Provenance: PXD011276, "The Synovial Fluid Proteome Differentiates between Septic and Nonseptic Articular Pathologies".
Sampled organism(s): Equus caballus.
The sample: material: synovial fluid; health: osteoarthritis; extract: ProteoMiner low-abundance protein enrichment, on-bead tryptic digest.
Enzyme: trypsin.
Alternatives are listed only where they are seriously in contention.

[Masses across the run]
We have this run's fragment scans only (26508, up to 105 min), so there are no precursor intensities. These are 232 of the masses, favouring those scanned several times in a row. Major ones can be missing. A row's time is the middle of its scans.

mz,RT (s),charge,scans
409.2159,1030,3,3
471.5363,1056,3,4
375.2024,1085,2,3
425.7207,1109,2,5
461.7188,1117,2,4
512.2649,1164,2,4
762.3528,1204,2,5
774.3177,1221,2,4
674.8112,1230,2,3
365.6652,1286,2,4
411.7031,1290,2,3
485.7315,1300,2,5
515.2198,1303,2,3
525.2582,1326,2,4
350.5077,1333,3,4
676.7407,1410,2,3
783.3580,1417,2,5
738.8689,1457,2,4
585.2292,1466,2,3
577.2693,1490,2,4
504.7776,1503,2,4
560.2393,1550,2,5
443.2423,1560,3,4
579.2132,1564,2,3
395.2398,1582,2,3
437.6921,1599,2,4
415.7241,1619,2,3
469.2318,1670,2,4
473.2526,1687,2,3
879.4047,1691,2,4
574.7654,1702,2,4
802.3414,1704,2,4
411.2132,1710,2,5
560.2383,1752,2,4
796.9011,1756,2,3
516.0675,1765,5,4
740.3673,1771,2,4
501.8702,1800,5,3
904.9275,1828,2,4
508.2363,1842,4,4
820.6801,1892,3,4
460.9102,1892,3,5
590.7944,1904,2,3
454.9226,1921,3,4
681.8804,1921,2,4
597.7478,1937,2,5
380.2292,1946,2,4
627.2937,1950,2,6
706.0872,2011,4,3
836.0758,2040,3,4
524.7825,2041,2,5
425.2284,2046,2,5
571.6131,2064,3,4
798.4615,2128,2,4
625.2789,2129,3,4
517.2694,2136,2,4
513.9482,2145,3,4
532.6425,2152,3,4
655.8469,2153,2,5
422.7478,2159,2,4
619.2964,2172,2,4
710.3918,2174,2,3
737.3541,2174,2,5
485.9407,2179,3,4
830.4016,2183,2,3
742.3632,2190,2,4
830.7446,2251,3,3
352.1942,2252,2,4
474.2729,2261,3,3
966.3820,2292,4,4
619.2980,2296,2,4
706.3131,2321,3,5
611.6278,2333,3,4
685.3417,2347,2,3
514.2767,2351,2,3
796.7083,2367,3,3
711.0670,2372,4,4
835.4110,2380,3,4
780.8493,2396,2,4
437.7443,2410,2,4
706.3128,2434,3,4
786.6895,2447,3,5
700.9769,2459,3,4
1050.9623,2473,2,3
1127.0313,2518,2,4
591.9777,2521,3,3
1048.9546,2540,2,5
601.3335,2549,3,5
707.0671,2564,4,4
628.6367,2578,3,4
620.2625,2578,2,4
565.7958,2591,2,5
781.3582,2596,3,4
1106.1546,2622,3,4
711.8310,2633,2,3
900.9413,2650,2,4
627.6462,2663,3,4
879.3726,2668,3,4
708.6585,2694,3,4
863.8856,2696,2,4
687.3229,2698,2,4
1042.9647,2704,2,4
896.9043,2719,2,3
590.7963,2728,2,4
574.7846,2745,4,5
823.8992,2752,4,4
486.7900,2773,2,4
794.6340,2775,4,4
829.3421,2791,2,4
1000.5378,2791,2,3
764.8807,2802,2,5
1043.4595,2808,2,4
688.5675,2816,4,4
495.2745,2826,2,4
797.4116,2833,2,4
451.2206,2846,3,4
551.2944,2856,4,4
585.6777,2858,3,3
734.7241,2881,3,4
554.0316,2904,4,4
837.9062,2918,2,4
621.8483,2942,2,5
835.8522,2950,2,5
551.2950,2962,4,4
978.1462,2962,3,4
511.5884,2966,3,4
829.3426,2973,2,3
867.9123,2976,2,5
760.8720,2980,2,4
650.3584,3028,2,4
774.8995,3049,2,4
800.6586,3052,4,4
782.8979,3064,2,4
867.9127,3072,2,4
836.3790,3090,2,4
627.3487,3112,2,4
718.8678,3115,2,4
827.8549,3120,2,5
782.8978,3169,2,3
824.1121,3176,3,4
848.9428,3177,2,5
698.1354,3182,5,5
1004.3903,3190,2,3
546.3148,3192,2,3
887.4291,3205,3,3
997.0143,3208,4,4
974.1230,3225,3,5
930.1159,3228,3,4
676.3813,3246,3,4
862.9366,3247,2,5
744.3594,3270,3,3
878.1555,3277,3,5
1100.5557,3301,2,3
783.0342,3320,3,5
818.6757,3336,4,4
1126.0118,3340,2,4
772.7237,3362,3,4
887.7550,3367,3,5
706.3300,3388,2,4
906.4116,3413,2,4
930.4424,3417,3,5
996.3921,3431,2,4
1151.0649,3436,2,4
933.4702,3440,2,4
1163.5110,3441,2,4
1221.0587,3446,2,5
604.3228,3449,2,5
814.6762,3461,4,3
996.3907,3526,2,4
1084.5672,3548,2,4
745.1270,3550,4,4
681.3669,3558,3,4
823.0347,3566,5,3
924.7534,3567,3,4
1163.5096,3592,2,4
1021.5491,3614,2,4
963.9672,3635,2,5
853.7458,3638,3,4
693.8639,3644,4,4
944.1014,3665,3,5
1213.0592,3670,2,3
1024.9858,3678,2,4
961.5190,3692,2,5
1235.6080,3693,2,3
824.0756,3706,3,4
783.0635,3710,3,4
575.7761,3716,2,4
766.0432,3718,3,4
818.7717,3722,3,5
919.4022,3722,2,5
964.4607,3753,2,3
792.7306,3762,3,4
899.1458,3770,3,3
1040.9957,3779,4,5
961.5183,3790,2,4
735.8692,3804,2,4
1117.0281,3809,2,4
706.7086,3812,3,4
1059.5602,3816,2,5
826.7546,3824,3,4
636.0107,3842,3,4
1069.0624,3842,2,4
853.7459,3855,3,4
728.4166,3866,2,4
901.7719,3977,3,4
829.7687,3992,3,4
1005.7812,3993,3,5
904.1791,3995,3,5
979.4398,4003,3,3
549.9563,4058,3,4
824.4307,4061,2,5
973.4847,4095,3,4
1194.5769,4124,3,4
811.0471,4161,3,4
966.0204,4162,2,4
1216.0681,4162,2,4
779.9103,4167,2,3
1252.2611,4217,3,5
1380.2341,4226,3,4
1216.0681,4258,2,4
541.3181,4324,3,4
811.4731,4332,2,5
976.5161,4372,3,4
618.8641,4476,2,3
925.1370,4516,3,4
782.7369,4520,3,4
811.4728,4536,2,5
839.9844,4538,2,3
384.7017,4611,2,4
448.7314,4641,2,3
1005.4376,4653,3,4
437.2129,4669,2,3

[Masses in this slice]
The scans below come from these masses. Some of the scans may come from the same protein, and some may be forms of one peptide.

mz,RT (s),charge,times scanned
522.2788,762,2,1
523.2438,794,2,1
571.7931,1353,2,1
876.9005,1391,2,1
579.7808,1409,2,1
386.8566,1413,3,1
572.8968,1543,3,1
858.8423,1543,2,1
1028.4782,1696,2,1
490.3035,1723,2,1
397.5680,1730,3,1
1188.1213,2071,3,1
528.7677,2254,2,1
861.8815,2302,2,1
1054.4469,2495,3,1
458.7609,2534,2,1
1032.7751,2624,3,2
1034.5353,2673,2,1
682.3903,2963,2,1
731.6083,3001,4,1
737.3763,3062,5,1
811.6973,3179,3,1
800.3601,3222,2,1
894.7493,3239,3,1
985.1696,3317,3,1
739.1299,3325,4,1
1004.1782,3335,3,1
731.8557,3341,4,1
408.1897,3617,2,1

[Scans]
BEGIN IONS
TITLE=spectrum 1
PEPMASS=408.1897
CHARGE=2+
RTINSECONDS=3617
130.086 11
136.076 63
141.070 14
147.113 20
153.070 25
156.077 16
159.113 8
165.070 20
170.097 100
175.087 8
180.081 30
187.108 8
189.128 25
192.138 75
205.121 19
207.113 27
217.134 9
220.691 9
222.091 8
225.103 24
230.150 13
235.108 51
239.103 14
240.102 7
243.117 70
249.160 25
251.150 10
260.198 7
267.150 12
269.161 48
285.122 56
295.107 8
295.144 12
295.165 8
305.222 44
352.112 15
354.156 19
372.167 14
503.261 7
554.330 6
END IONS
Labelled peaks: nothing assigned
Candidate: unidentified

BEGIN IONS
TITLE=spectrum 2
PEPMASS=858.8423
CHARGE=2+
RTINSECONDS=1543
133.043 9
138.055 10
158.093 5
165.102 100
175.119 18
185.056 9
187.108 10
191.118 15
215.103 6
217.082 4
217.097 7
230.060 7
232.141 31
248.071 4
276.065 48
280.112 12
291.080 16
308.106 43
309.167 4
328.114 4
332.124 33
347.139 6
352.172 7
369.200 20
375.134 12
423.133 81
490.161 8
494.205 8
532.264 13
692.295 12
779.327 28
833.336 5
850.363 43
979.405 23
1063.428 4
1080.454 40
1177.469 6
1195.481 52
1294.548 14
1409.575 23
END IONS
Labelled peaks: {"C(cam) immonium": 133.043, "y1-NH3": 158.093, "y1": 175.119, "internal DV-CO": 187.108, "internal DV": 215.103, "internal DT": 217.082, "internal SC(+57.02)-H2O": 230.060, "y2": 232.141, "internal SC(+57.02)": 248.071, "internal C(+57.02)D": 276.065, "a2": 280.112, "b2": 308.106, "y3-NH3": 352.172, "y3": 369.200, "internal C(+57.02)DV": 375.134, "b3": 423.133, "internal C(+57.02)DVD": 490.161, "y4": 532.264, "y5": 692.295, "y6": 779.327, "y7-NH3": 833.336, "y7": 850.363, "y8": 979.405, "y9-NH3": 1063.428, "y9": 1080.454, "y10-H2O": 1177.469, "y10": 1195.481, "y11": 1294.548, "y12": 1409.575}
Candidate: FC(+57.02)DVDTEASC(+57.02)YHGR
Posterior probability: 0.99
Alternative assignments: none

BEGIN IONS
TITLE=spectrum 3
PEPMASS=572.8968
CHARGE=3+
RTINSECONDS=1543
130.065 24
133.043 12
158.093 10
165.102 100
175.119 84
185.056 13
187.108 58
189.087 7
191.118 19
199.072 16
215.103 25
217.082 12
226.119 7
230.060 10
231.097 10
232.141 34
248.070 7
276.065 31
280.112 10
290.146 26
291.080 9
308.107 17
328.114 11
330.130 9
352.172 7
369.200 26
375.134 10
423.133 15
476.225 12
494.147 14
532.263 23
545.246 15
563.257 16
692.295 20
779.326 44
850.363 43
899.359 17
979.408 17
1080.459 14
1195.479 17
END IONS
The same neutral mass as scan 2, at another charge and at about the same time. Shared peaks include scan 2's y3, y4, y5, y6, y7, y8, y9 and y10.
Labelled peaks: {"C(cam) immonium": 133.043, "y1-NH3": 158.093, "y1": 175.119, "internal DV-CO": 187.108, "internal DT-CO": 189.087, "internal DT-H2O": 199.072, "internal DV": 215.103, "internal DT": 217.082, "internal SC(+57.02)-H2O": 230.060, "internal TE": 231.097, "y2": 232.141, "internal SC(+57.02)": 248.070, "internal C(+57.02)D": 276.065, "a2": 280.112, "b2": 308.107, "internal DVD": 330.130, "y3-NH3": 352.172, "y3": 369.200, "internal C(+57.02)DV": 375.134, "b3": 423.133, "y4": 532.263, "y5": 692.295, "y6": 779.326, "y7": 850.363, "y8": 979.408, "y9": 1080.459, "y10": 1195.479}
Candidate: FC(+57.02)DVDTEASC(+57.02)YHGR
Posterior probability: 0.99
Alternative assignments: none

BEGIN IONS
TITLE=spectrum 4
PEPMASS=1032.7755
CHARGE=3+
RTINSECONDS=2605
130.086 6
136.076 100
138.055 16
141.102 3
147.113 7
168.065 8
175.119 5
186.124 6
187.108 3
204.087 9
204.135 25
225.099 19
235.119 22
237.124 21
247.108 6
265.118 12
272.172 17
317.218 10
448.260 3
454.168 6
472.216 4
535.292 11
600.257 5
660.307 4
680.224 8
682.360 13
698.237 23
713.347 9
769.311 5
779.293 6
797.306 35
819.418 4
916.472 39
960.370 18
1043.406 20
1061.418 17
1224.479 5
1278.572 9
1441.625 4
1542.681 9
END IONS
Labelled peaks: {"y1-NH3": 130.086, "Y immonium": 136.076, "y1": 147.113, "y2-H2O": 186.124, "y2-NH3": 187.108, "y2": 204.135, "b2": 225.099, "internal PH": 235.119, "internal YT-CO": 237.124, "internal YT-H2O": 247.108, "internal YT": 265.118, "y3": 317.218, "y4": 448.260, "b5": 454.168, "y5": 535.292, "internal PHFSM": 600.257, "b7-H2O": 680.224, "y6": 682.360, "b7": 698.237, "internal PHFSMI": 713.347, "a8": 769.311, "b8-H2O": 779.293, "b8": 797.306, "y7": 819.418, "y8": 916.472, "b9": 960.370, "b10-H2O": 1043.406, "b10": 1061.418, "b11": 1224.479, "y11": 1278.572, "y12": 1441.625, "y13": 1542.681}
Candidate: HSGGDEDVYTYGSSVTYSC(+57.02)DPHFSMIGK
Posterior probability: 0.75
Alternative assignments: another sequence or form - 0.25

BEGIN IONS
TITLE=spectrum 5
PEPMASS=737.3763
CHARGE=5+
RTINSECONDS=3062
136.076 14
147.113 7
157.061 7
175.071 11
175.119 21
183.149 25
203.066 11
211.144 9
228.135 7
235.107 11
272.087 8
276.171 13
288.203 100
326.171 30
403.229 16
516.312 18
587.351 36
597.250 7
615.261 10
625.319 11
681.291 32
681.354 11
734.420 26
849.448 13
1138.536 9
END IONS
Labelled peaks: {"internal SS-H2O": 157.061, "internal SS": 175.071, "y1": 175.119, "internal IP-CO": 183.149, "internal DS": 203.066, "internal IP": 211.144, "internal FS": 235.107, "b2": 276.171, "y2": 288.203, "internal PID": 326.171, "y3": 403.229, "y4": 516.312, "y5": 587.351, "internal PIDSSD": 615.261, "y6": 734.420, "y7": 849.448, "y10": 1138.536}
Candidate: FKETTRPFSNEC(+57.02)LGTTRPVIPIDSSDFALDIR
Posterior probability: 0.90
Alternative assignments: none

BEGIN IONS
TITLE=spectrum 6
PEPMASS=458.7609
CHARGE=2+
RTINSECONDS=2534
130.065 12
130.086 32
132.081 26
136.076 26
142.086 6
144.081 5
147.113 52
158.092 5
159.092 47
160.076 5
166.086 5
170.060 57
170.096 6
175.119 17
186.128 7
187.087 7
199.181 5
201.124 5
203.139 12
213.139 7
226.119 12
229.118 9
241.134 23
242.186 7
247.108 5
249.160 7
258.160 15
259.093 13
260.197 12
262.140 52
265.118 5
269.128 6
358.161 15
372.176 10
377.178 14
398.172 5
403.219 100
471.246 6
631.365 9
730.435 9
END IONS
Labelled peaks: {"y1-NH3": 130.086, "y1": 147.113, "W immonium": 159.092, "y2-H2O": 242.186, "a2": 258.160, "y2": 260.197, "internal VEE": 358.161, "internal EEL": 372.176, "internal VEEL": 471.246, "y5": 631.365, "y6": 730.435}
Candidate: WVEELIK
Posterior probability: 0.98
Alternative assignments: none

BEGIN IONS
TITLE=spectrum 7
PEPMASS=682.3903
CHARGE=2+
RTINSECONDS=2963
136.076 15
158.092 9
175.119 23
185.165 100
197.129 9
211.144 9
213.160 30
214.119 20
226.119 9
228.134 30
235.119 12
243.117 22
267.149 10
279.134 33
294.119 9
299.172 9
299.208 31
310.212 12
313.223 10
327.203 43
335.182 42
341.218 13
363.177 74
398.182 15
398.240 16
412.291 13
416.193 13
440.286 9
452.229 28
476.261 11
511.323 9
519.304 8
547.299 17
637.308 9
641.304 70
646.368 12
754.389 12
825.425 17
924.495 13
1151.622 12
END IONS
Labelled peaks: {"Y immonium": 136.076, "a2": 185.165, "internal LP": 211.144, "b2": 213.160, "internal VGG": 214.119, "internal PGA": 226.119, "internal GGL": 228.134, "internal HP": 235.119, "y2": 279.134, "a4": 299.208, "b4": 327.203, "internal GLVA": 341.218, "internal PGAH": 363.177, "y3-H2O": 398.182, "a5": 412.291, "y3": 416.193, "b5": 440.286, "y6": 641.304, "y7": 754.389, "y8": 825.425, "y9": 924.495, "y12": 1151.622}
Candidate: IVGGLVALPGAHPY
Posterior probability: 0.99
Alternative assignments: none

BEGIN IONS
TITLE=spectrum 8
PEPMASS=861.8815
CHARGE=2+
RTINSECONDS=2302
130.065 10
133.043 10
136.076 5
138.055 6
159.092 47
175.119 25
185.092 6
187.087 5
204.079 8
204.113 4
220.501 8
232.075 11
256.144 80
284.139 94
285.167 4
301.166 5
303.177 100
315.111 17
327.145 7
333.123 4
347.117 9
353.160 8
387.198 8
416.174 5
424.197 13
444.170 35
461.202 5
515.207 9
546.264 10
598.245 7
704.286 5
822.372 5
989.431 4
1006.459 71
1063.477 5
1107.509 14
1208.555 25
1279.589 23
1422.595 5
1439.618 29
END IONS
Labelled peaks: {"C(cam) immonium": 133.043, "W immonium": 159.092, "y1": 175.119, "internal PS": 185.092, "internal C(+57.02)A-CO": 204.079, "internal C(+57.02)A": 232.075, "a2": 256.144, "b2": 284.139, "y2-H2O": 285.167, "y2": 303.177, "internal C(+57.02)AT-H2O": 315.111, "internal C(+57.02)AT": 333.123, "internal WC(+57.02)": 347.117, "a3": 416.174, "b3": 444.170, "internal PSFE": 461.202, "b4": 515.207, "y4": 546.264, "b5-H2O": 598.245, "internal PSFEQD": 704.286, "y6": 822.372, "y8-NH3": 989.431, "y8": 1006.459, "y9": 1107.509, "y10": 1208.555, "y11": 1279.589, "y12-NH3": 1422.595, "y12": 1439.618}
Candidate: PWC(+57.02)ATTPSFEQDQR
Posterior probability: 0.99
Alternative assignments: none

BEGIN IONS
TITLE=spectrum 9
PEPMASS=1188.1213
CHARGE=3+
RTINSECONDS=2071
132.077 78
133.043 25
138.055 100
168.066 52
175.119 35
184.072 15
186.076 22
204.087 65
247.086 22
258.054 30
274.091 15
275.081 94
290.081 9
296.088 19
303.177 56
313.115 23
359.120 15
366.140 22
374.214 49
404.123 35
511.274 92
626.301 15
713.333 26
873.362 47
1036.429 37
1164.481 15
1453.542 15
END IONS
Labelled peaks: {"C(cam) immonium": 133.043, "y1": 175.119, "a2": 247.086, "b2-NH3": 258.054, "b2": 275.081, "internal C(+57.02)E": 290.081, "y3": 303.177, "internal DDQ": 359.120, "y4": 374.214, "b3": 404.123, "y5": 511.274, "y6": 626.301, "y7": 713.333, "y8": 873.362, "y9": 1036.429, "y10": 1164.481}
Candidate: NC(+57.02)ETNTDDQLIC(+57.02)MNNNGDC(+57.02)EQYC(+57.02)SDHAGAR
Posterior probability: 0.90
Alternative assignments: none

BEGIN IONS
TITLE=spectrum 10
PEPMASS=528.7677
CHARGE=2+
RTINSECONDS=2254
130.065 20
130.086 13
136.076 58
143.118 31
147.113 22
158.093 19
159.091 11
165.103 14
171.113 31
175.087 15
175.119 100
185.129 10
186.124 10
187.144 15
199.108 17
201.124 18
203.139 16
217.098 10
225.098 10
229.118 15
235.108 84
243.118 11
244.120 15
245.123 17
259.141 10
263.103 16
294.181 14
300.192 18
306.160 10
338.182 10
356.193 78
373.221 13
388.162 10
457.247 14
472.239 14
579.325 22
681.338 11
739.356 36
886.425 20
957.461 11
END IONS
Labelled peaks: {"Y immonium": 136.076, "a2": 143.118, "y1-NH3": 158.093, "b2": 171.113, "y1": 175.119, "y4": 579.325, "y5": 739.356, "y6": 886.425, "y7": 957.461}
Candidate: VAFC(+57.02)YQIR
Posterior probability: 0.99
Alternative assignments: none

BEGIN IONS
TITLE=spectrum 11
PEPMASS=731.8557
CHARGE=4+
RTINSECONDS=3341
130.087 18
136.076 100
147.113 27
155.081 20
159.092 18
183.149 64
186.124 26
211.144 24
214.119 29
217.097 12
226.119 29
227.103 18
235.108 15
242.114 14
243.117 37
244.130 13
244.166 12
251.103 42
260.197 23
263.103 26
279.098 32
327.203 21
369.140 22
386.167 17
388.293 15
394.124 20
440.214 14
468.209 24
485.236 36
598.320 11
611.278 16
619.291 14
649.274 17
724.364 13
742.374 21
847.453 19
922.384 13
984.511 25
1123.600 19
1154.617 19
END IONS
Labelled peaks: {"y1-NH3": 130.087, "Y immonium": 136.076, "y1": 147.113, "internal GP": 155.081, "internal PI-CO": 183.149, "internal VN-CO": 186.124, "internal PI": 211.144, "internal VN": 214.119, "internal FD-CO": 235.108, "internal SGP": 242.114, "a3": 244.130, "internal DY-CO": 251.103, "y2": 260.197, "internal FD": 263.103, "internal DY": 279.098, "internal NVI": 327.203, "b4-NH3": 369.140, "b4": 386.167, "y3": 388.293, "internal DYD": 394.124, "b5-NH3": 468.209, "b5": 485.236, "b6": 598.320, "b8-H2O": 724.364, "b8": 742.374, "y7": 847.453, "y8": 984.511, "y10": 1154.617}
Candidate: N(+0.98)GVNVISGPIFDYDYDGLHDTQDKIK
Posterior probability: 0.75
Alternative assignments: NGVN(+0.98)VISGPIFDYDYDGLHDTQDKIK - 0.10; another sequence or form - 0.15
Positional isomers that this scan does not fully resolve.

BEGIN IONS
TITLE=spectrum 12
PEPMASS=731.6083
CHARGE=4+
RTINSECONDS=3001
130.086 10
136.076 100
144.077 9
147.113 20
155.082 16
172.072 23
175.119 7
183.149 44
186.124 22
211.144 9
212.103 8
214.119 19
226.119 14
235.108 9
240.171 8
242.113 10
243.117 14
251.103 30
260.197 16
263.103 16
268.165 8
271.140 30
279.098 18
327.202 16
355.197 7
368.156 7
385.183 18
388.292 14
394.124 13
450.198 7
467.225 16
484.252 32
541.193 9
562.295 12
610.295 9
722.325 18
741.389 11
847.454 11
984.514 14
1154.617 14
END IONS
Labelled peaks: {"y1-NH3": 130.086, "Y immonium": 136.076, "a2": 144.077, "y1": 147.113, "internal GP": 155.082, "b2": 172.072, "internal PI-CO": 183.149, "internal VN-CO": 186.124, "internal PI": 211.144, "internal VN": 214.119, "internal FD-CO": 235.108, "internal SGP": 242.113, "internal DY-CO": 251.103, "y2": 260.197, "internal FD": 263.103, "internal GPI": 268.165, "b3": 271.140, "internal DY": 279.098, "internal NVI": 327.202, "internal ISGP": 355.197, "b4-NH3": 368.156, "b4": 385.183, "y3": 388.292, "internal DYD": 394.124, "b5-NH3": 467.225, "b5": 484.252, "internal FDYD": 541.193, "b8": 741.389, "y7": 847.454, "y8": 984.514, "y10": 1154.617}
Candidate: NGVNVISGPIFDYDYDGLHDTQDKIK
Posterior probability: 0.90
Alternative assignments: none

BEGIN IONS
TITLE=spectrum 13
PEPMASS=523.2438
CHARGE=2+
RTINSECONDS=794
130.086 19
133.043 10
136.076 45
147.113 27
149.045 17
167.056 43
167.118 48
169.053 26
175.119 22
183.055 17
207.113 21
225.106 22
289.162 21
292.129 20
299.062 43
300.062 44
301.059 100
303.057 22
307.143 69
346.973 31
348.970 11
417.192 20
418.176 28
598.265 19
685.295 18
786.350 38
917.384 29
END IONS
Labelled peaks: {"y1-NH3": 130.086, "C(cam) immonium": 133.043, "Y immonium": 136.076, "y1": 147.113, "y2": 307.143, "y3-H2O": 417.192, "y3-NH3": 418.176, "y4": 598.265, "y5": 685.295, "y6": 786.350, "y7": 917.384}
Candidate: KMTSYQC(+57.02)K
Posterior probability: 0.99
Alternative assignments: none

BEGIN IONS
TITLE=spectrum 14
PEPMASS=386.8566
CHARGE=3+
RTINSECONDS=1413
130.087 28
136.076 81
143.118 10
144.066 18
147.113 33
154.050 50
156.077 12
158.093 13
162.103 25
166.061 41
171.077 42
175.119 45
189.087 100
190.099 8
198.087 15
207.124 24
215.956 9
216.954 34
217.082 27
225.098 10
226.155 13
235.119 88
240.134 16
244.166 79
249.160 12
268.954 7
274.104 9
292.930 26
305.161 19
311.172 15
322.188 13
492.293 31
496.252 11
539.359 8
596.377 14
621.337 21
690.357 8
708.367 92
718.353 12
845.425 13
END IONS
Labelled peaks: {"y1-NH3": 158.093, "y1": 175.119, "a2": 189.087, "b2": 217.082, "internal SEG": 274.104, "y2-NH3": 305.161, "y5^2": 311.172, "y2": 322.188, "y4": 492.293, "y5": 621.337, "y6-H2O": 690.357, "y6": 708.367, "y7": 845.425}
Candidate: SEPHSEGLFR
Posterior probability: 0.99
Alternative assignments: none

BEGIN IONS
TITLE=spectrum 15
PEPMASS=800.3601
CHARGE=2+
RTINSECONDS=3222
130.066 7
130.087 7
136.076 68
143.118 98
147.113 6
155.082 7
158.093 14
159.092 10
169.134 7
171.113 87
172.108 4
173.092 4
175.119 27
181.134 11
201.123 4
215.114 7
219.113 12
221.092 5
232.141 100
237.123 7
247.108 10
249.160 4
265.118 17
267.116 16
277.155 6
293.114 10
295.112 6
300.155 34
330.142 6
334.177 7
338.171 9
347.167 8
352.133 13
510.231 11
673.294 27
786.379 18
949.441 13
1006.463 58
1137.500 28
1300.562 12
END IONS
Labelled peaks: {"Y immonium": 136.076, "a2": 143.118, "y1-NH3": 158.093, "b2": 171.113, "y1": 175.119, "y2-NH3": 215.114, "internal GY": 221.092, "y2": 232.141, "internal YI-CO": 249.160, "internal EY-CO": 265.118, "internal YM-CO": 267.116, "internal YI": 277.155, "internal EY": 293.114, "internal YM": 295.112, "b3": 300.155, "y3-NH3": 330.142, "internal GYI": 334.177, "y3": 347.167, "internal YMG": 352.133, "y4": 510.231, "y5": 673.294, "y6": 786.379, "y7": 949.441, "y8": 1006.463, "y9": 1137.500, "y10": 1300.562}
Candidate: GLEYMGYIYYDGR
Posterior probability: 0.99
Alternative assignments: none

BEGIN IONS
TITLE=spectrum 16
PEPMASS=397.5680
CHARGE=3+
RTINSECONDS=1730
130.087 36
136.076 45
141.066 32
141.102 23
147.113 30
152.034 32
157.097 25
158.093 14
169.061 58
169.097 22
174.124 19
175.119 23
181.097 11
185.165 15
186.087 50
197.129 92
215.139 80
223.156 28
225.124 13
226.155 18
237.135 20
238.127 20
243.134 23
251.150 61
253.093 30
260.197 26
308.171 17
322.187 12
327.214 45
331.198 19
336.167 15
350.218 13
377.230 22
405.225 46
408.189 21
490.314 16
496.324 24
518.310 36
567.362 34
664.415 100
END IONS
Labelled peaks: {"y1-NH3": 130.087, "y1": 147.113, "a2": 215.139, "b2-H2O": 225.124, "b2": 243.134, "y2": 260.197, "internal AVH": 308.171, "internal VHL": 350.218, "internal PAVH": 405.225, "y4": 496.324, "internal PAVHL": 518.310, "y5": 567.362, "y6": 664.415}
Candidate: ELVGQPAVHLK
Posterior probability: 0.99
Alternative assignments: none

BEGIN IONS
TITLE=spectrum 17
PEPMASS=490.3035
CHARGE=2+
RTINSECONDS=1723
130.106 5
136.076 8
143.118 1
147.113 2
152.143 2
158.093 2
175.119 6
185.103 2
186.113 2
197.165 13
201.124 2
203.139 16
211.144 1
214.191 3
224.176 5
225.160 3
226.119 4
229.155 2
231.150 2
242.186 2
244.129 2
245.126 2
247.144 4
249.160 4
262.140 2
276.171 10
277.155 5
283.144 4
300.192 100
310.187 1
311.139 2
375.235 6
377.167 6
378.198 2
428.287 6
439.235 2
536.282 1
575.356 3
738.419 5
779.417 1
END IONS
Labelled peaks: {"Y immonium": 136.076, "y1-NH3": 158.093, "y1": 175.119, "b2": 201.124, "internal KL-CO": 214.191, "internal KL": 242.186, "internal LY-CO": 249.160, "internal LY": 277.155, "b3": 300.192, "b4": 428.287, "y3": 439.235}
Candidate: LSVKLYTR
Posterior probability: 0.85
Alternative assignments: another sequence or form - 0.15

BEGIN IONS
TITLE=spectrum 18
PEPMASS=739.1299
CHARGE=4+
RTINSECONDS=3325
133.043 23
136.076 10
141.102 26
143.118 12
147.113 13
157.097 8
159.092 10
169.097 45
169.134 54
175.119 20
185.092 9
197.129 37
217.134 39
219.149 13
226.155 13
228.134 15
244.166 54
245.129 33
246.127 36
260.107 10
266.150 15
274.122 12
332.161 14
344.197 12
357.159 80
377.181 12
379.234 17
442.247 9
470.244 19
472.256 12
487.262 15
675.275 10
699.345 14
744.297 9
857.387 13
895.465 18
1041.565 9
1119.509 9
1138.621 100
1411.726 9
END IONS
Labelled peaks: {"C(cam) immonium": 133.043, "y1": 147.113, "y2-H2O": 226.155, "y2": 244.166, "internal SPF": 332.161, "internal PFV": 344.197, "internal PVC(+57.02)": 357.159, "internal PVC(+57.02)L": 470.244, "internal PFVQ": 472.256, "b7": 675.275, "b9-H2O": 857.387, "y10": 1041.565, "b11": 1119.509, "y11": 1138.621, "y13": 1411.726}
Candidate: ADGSC(+57.02)ALLSPFVQPVC(+57.02)LPSSAVRPAEPK
Posterior probability: 0.90
Alternative assignments: none

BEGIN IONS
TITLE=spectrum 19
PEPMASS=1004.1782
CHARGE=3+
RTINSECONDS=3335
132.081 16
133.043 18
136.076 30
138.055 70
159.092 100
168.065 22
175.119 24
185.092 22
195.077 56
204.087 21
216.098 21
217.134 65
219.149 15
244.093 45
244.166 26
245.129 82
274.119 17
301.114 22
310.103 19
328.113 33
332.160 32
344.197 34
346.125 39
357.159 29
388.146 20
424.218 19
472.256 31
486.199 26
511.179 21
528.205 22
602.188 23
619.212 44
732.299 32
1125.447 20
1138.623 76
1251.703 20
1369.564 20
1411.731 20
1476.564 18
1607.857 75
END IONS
Labelled peaks: {"C(cam) immonium": 133.043, "a2": 216.098, "b2": 244.093, "y2": 244.166, "b3": 301.114, "internal SPF": 332.160, "internal PFV": 344.197, "internal PVC(+57.02)": 357.159, "b4": 388.146, "internal PFVQ": 472.256, "b6": 619.212, "b7": 732.299, "y11": 1138.623, "y12": 1251.703, "y13": 1411.731, "y15": 1607.857}
Candidate: (+57.02)-ADGSC(+57.02)ALLSPFVQPVC(+57.02)LPSSAVRPAEPK
Posterior probability: 0.40
Alternative assignments: another sequence or form - 0.60

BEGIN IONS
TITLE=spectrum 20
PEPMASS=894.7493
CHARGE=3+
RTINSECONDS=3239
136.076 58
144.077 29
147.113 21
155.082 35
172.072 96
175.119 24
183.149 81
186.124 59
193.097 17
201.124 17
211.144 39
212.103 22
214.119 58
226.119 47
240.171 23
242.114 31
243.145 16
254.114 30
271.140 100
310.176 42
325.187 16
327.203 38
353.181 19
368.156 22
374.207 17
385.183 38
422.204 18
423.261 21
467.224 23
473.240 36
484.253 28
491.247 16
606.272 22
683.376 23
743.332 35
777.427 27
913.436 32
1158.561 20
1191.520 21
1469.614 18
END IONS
Relative to scan 12, the neutral mass is about 241.18 Da lighter. The peaks in common include that scan's b2, b3, b4, b5 and y1. Moved by the same mass: scan 12's y7 to 606.272 (y5 here), y8 to 743.332 (y6 here), y10 to 913.436 (y8 here).
Labelled peaks: {"Y immonium": 136.076, "a2": 144.077, "y1": 147.113, "internal GP": 155.082, "b2": 172.072, "internal PI-CO": 183.149, "internal VN-CO": 186.124, "internal IS": 201.124, "internal PI": 211.144, "internal VN": 214.119, "internal SGP": 242.114, "a3": 243.145, "b3-NH3": 254.114, "b3": 271.140, "internal NVI": 327.203, "b4-NH3": 368.156, "b4": 385.183, "b5-NH3": 467.224, "y4-H2O": 473.240, "b5": 484.253, "y4": 491.247, "y5": 606.272, "y6": 743.332, "y8": 913.436, "y10": 1191.520, "y12": 1469.614}
Candidate: NGVNVISGPIFDYDYDGLHDTQDK
Posterior probability: 0.90
Alternative assignments: none

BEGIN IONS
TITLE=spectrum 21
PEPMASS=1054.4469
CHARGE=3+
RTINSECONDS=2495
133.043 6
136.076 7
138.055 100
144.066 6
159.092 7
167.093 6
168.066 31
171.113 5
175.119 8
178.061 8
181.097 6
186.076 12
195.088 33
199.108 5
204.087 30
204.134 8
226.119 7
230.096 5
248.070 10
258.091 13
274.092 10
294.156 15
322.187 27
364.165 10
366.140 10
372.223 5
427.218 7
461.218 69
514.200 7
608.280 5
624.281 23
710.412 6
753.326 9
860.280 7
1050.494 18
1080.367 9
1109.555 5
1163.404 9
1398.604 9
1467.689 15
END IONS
Labelled peaks: {"C(cam) immonium": 133.043, "Y immonium": 136.076, "W immonium": 159.092, "y2": 204.134, "b2": 248.070, "y3": 364.165, "internal PTVE": 427.218, "y4": 461.218, "y5": 624.281, "y6": 753.326, "b6": 860.280, "y9": 1050.494, "b8": 1080.367, "b9-H2O": 1163.404, "y12": 1398.604}
Candidate: SC(+57.02)WC(+57.02)HEGYTLQANGVSC(+57.02)TPTVEYPC(+57.02)GK
Posterior probability: 0.90
Alternative assignments: none

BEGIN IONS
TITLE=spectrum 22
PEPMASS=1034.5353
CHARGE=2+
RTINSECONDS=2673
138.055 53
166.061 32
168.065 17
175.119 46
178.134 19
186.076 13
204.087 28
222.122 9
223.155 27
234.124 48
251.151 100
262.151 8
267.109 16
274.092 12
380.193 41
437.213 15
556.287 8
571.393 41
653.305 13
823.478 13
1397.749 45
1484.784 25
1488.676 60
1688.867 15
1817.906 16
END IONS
Labelled peaks: {"y1": 175.119, "a2": 223.155, "b2": 251.151, "internal HE": 267.109, "b3": 380.193, "b4": 437.213, "y5": 571.393, "b6-H2O": 653.305, "y7": 823.478, "y12": 1397.749, "y13": 1484.784, "y15": 1688.867, "y16": 1817.906}
Candidate: LHEGFSPTTFQHDLALVR
Posterior probability: 0.90
Alternative assignments: none

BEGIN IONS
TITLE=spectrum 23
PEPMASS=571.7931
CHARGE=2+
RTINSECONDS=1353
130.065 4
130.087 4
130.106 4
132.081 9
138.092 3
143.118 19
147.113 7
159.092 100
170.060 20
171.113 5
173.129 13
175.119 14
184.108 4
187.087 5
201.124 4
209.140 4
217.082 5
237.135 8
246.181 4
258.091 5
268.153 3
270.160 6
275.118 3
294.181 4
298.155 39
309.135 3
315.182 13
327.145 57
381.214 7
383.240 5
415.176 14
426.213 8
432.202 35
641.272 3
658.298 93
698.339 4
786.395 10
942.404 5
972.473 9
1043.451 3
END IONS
Labelled peaks: {"a2": 143.118, "W immonium": 159.092, "b2": 171.113, "y1": 175.119, "internal PC(+57.02)": 258.091, "internal WK": 315.182, "y3-NH3": 415.176, "y3": 432.202, "y5-NH3": 641.272, "y5": 658.298, "y6": 786.395, "y7": 972.473}
Candidate: AVWKPEPC(+57.02)R
Posterior probability: 0.99
Alternative assignments: none

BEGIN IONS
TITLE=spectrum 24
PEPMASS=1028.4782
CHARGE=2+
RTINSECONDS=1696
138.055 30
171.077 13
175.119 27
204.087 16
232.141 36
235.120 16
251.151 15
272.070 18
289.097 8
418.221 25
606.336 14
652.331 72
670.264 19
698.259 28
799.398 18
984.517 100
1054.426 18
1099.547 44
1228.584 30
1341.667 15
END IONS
Labelled peaks: {"y1": 175.119, "y2": 232.141, "internal PH": 235.120, "internal HL": 251.151, "b2-NH3": 272.070, "b2": 289.097, "y3": 418.221, "y5": 652.331, "b6-NH3": 698.259, "y6": 799.398, "y8": 984.517, "b9-H2O": 1054.426, "y9": 1099.547, "y10": 1228.584, "y11": 1341.667}
Candidate: QC(+57.02)TSTHLEDGKFPHWGR
Posterior probability: 0.75
Alternative assignments: another sequence or form - 0.25

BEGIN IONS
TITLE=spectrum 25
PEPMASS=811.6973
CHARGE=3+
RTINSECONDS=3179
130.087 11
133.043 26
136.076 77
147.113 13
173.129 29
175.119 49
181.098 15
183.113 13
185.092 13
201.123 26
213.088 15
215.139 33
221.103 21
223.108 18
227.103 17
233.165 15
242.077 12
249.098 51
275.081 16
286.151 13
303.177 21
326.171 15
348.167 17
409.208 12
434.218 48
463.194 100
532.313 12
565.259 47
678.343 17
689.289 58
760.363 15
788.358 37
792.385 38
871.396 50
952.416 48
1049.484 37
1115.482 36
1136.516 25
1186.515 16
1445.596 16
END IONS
Labelled peaks: {"C(cam) immonium": 133.043, "Y immonium": 136.076, "internal VT-CO": 173.129, "y1": 175.119, "internal VT-H2O": 183.113, "internal DP-CO": 185.092, "internal VT": 201.123, "internal DP": 213.088, "a2": 221.103, "internal PE": 227.103, "b2": 249.098, "internal C(+57.02)N": 275.081, "y2-NH3": 286.151, "y2": 303.177, "internal PEV": 326.171, "b3": 348.167, "y3": 434.218, "b4": 463.194, "y4": 565.259, "y5": 678.343, "b6": 689.289, "a7": 760.363, "b7": 788.358, "y6": 792.385, "b8-H2O": 871.396, "y7": 952.416, "y8": 1115.482, "y9": 1186.515, "y12": 1445.596}
Candidate: (-17.03)-QHVDPEVTVGSDAYC(+57.02)NLMMQR
Posterior probability: 0.99
Alternative assignments: none

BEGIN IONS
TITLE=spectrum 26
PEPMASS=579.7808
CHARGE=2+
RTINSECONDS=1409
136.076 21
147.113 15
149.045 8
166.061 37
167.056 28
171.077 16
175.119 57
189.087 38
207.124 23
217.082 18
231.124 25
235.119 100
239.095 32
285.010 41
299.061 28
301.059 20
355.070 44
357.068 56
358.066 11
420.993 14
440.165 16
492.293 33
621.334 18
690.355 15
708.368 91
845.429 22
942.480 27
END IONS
The same neutral mass as scan 14, in a different charge state and at about the same time. Shared peaks include that scan's b2, y1, y4, y5, y6 and y7.
Labelled peaks: {"y1": 175.119, "a2": 189.087, "b2": 217.082, "y4": 492.293, "y5": 621.334, "y6-H2O": 690.355, "y6": 708.368, "y7": 845.429, "y8": 942.480}
Candidate: SEPHSEGLFR
Posterior probability: 0.99
Alternative assignments: none

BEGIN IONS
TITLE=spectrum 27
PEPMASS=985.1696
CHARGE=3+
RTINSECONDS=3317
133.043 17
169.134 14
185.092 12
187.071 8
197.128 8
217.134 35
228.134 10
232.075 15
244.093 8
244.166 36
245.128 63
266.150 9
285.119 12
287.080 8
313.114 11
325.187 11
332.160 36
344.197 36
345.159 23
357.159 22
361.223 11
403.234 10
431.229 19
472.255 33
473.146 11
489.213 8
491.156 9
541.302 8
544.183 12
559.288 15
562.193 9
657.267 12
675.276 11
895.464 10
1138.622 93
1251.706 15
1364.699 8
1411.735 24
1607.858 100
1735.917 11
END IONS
Same neutral mass as scan 18, in a different charge state and at about the same time. The peaks in common include scan 18's b7, y2, y11 and y13.
Labelled peaks: {"C(cam) immonium": 133.043, "internal PV-CO": 169.134, "internal SP": 185.092, "b2": 187.071, "internal PV": 197.128, "internal PF-CO": 217.134, "internal VQ": 228.134, "internal C(+57.02)A": 232.075, "b3": 244.093, "y2": 244.166, "internal PF": 245.128, "b4-H2O": 313.114, "internal VQP": 325.187, "internal SPF": 332.160, "internal PFV": 344.197, "internal C(+57.02)AL": 345.159, "internal PVC(+57.02)": 357.159, "internal SPFV": 431.229, "internal PFVQ": 472.255, "b5-H2O": 473.146, "b5": 491.156, "y5": 541.302, "b6-H2O": 544.183, "b6": 562.193, "b7-H2O": 657.267, "b7": 675.276, "y11": 1138.622, "y12": 1251.706, "y13": 1411.735, "y15": 1607.858, "y16": 1735.917}
Candidate: ADGSC(+57.02)ALLSPFVQPVC(+57.02)LPSSAVRPAEPK
Posterior probability: 0.90
Alternative assignments: none

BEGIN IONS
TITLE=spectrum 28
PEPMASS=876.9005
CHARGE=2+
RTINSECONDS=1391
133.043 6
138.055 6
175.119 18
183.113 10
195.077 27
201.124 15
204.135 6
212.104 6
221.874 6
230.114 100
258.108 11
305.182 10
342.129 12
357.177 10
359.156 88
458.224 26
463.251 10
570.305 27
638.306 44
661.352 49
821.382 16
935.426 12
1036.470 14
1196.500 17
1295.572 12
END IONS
Labelled peaks: {"C(cam) immonium": 133.043, "y2": 204.135, "b2-H2O": 212.104, "b2": 230.114, "internal QE": 258.108, "y3": 305.182, "b3-NH3": 342.129, "internal QEV": 357.177, "b3": 359.156, "b4": 458.224, "y5": 463.251, "y7": 661.352, "y8": 821.382, "y9": 935.426, "y10": 1036.470, "y11": 1196.500, "y12": 1295.572}
Candidate: TQEVVC(+57.02)TNC(+57.02)PTGTTGK
Posterior probability: 0.99
Alternative assignments: none

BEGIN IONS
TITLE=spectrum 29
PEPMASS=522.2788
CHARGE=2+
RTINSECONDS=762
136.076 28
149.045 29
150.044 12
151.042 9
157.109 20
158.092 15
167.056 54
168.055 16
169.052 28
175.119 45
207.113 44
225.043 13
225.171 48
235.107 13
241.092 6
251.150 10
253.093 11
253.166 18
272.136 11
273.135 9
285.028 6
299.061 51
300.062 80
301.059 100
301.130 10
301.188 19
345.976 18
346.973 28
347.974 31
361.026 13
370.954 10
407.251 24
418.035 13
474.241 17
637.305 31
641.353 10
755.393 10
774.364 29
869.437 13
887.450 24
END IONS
Labelled peaks: {"Y immonium": 136.076, "y1-H2O": 157.109, "y1-NH3": 158.092, "y1": 175.119, "b2-NH3": 253.166, "y2-NH3": 272.136, "b3": 407.251, "y4": 474.241, "y5": 637.305, "b5": 641.353, "b6": 755.393, "y6": 774.364, "b7": 869.437, "y7": 887.450}
Candidate: RLHYANNR
Posterior probability: 0.99
Alternative assignments: none

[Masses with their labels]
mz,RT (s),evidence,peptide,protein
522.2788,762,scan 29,RLHYANNR,ENPP2
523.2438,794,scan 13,KMTSYQC(+57.02)K,RNASE4
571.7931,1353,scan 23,AVWKPEPC(+57.02)R,COL1A1
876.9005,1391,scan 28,TQEVVC(+57.02)TNC(+57.02)PTGTTGK,LAMC1
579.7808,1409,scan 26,SEPHSEGLFR,Coagulation factor VII (F7ABW7)
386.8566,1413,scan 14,SEPHSEGLFR,Coagulation factor VII (F7ABW7)
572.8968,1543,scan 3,FC(+57.02)DVDTEASC(+57.02)YHGR,F12
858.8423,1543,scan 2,FC(+57.02)DVDTEASC(+57.02)YHGR,F12
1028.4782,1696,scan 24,QC(+57.02)TSTHLEDGKFPHWGR (uncertain),-
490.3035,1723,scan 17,LSVKLYTR,TRAF2
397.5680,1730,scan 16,ELVGQPAVHLK,CAPN1
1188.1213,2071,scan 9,NC(+57.02)ETNTDDQLIC(+57.02)MNNNGDC(+57.02)EQYC(+57.02)SDHAGAR,Coagulation factor VII (F7ABW7)
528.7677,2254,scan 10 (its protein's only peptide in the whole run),VAFC(+57.02)YQIR,MST1 (rests on one peptide)
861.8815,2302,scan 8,PWC(+57.02)ATTPSFEQDQR,F12
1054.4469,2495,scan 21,SC(+57.02)WC(+57.02)HEGYTLQANGVSC(+57.02)TPTVEYPC(+57.02)GK,Coagulation factor VII (F7ABW7)
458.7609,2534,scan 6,WVEELIK,ENPP2
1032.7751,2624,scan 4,HSGGDEDVYTYGSSVTYSC(+57.02)DPHFSMIGK (uncertain),-
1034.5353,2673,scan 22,LHEGFSPTTFQHDLALVR,F12
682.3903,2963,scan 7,IVGGLVALPGAHPY,F12
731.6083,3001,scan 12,NGVNVISGPIFDYDYDGLHDTQDKIK,ENPP2
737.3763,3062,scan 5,FKETTRPFSNEC(+57.02)LGTTRPVIPIDSSDFALDIR,Precursor peptide (Q28390)
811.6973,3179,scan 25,(-17.03)-QHVDPEVTVGSDAYC(+57.02)NLMMQR,RNASE4
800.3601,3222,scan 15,GLEYMGYIYYDGR,Ig-like domain-containing protein (A0A5F5PHD0)
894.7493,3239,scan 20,NGVNVISGPIFDYDYDGLHDTQDK,ENPP2
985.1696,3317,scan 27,ADGSC(+57.02)ALLSPFVQPVC(+57.02)LPSSAVRPAEPK,F12
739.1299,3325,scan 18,ADGSC(+57.02)ALLSPFVQPVC(+57.02)LPSSAVRPAEPK,F12
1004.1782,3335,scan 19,(+57.02)-ADGSC(+57.02)ALLSPFVQPVC(+57.02)LPSSAVRPAEPK (only a guess),"F12, if the peptide is right"
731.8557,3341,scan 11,N(+0.98)GVNVISGPIFDYDYDGLHDTQDKIK (site uncertain),ENPP2
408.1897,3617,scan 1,unassigned,-

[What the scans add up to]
- Scans 2, 3, 7, 8, 18, 22 and 27: 5 peptides of Coagulation factor XII (F12, F7DGR1). These scans cover residues 71-84, 208-221, 371-384, 447-464 and 469-496 of its 615 residues. Scan 19 may belong here too.
- Scans 6, 11, 12, 20 and 29: 4 peptides of Autotaxin (ENPP2, A0A3Q2H8V4). These scans cover residues 439-446, 761-786 and 847-853 of its 895 residues.
- Scans 9, 14, 21 and 26: 3 peptides of Coagulation factor VII (F7, F7ABW7). These scans cover residues 120-149, 151-177 and 433-442 of its 446 residues.
- Scans 13 and 25: 2 peptides of Ribonuclease 4 (RNASE4, W0UVF5). These scans cover residues 39-59 and 61-68 of its 147 residues.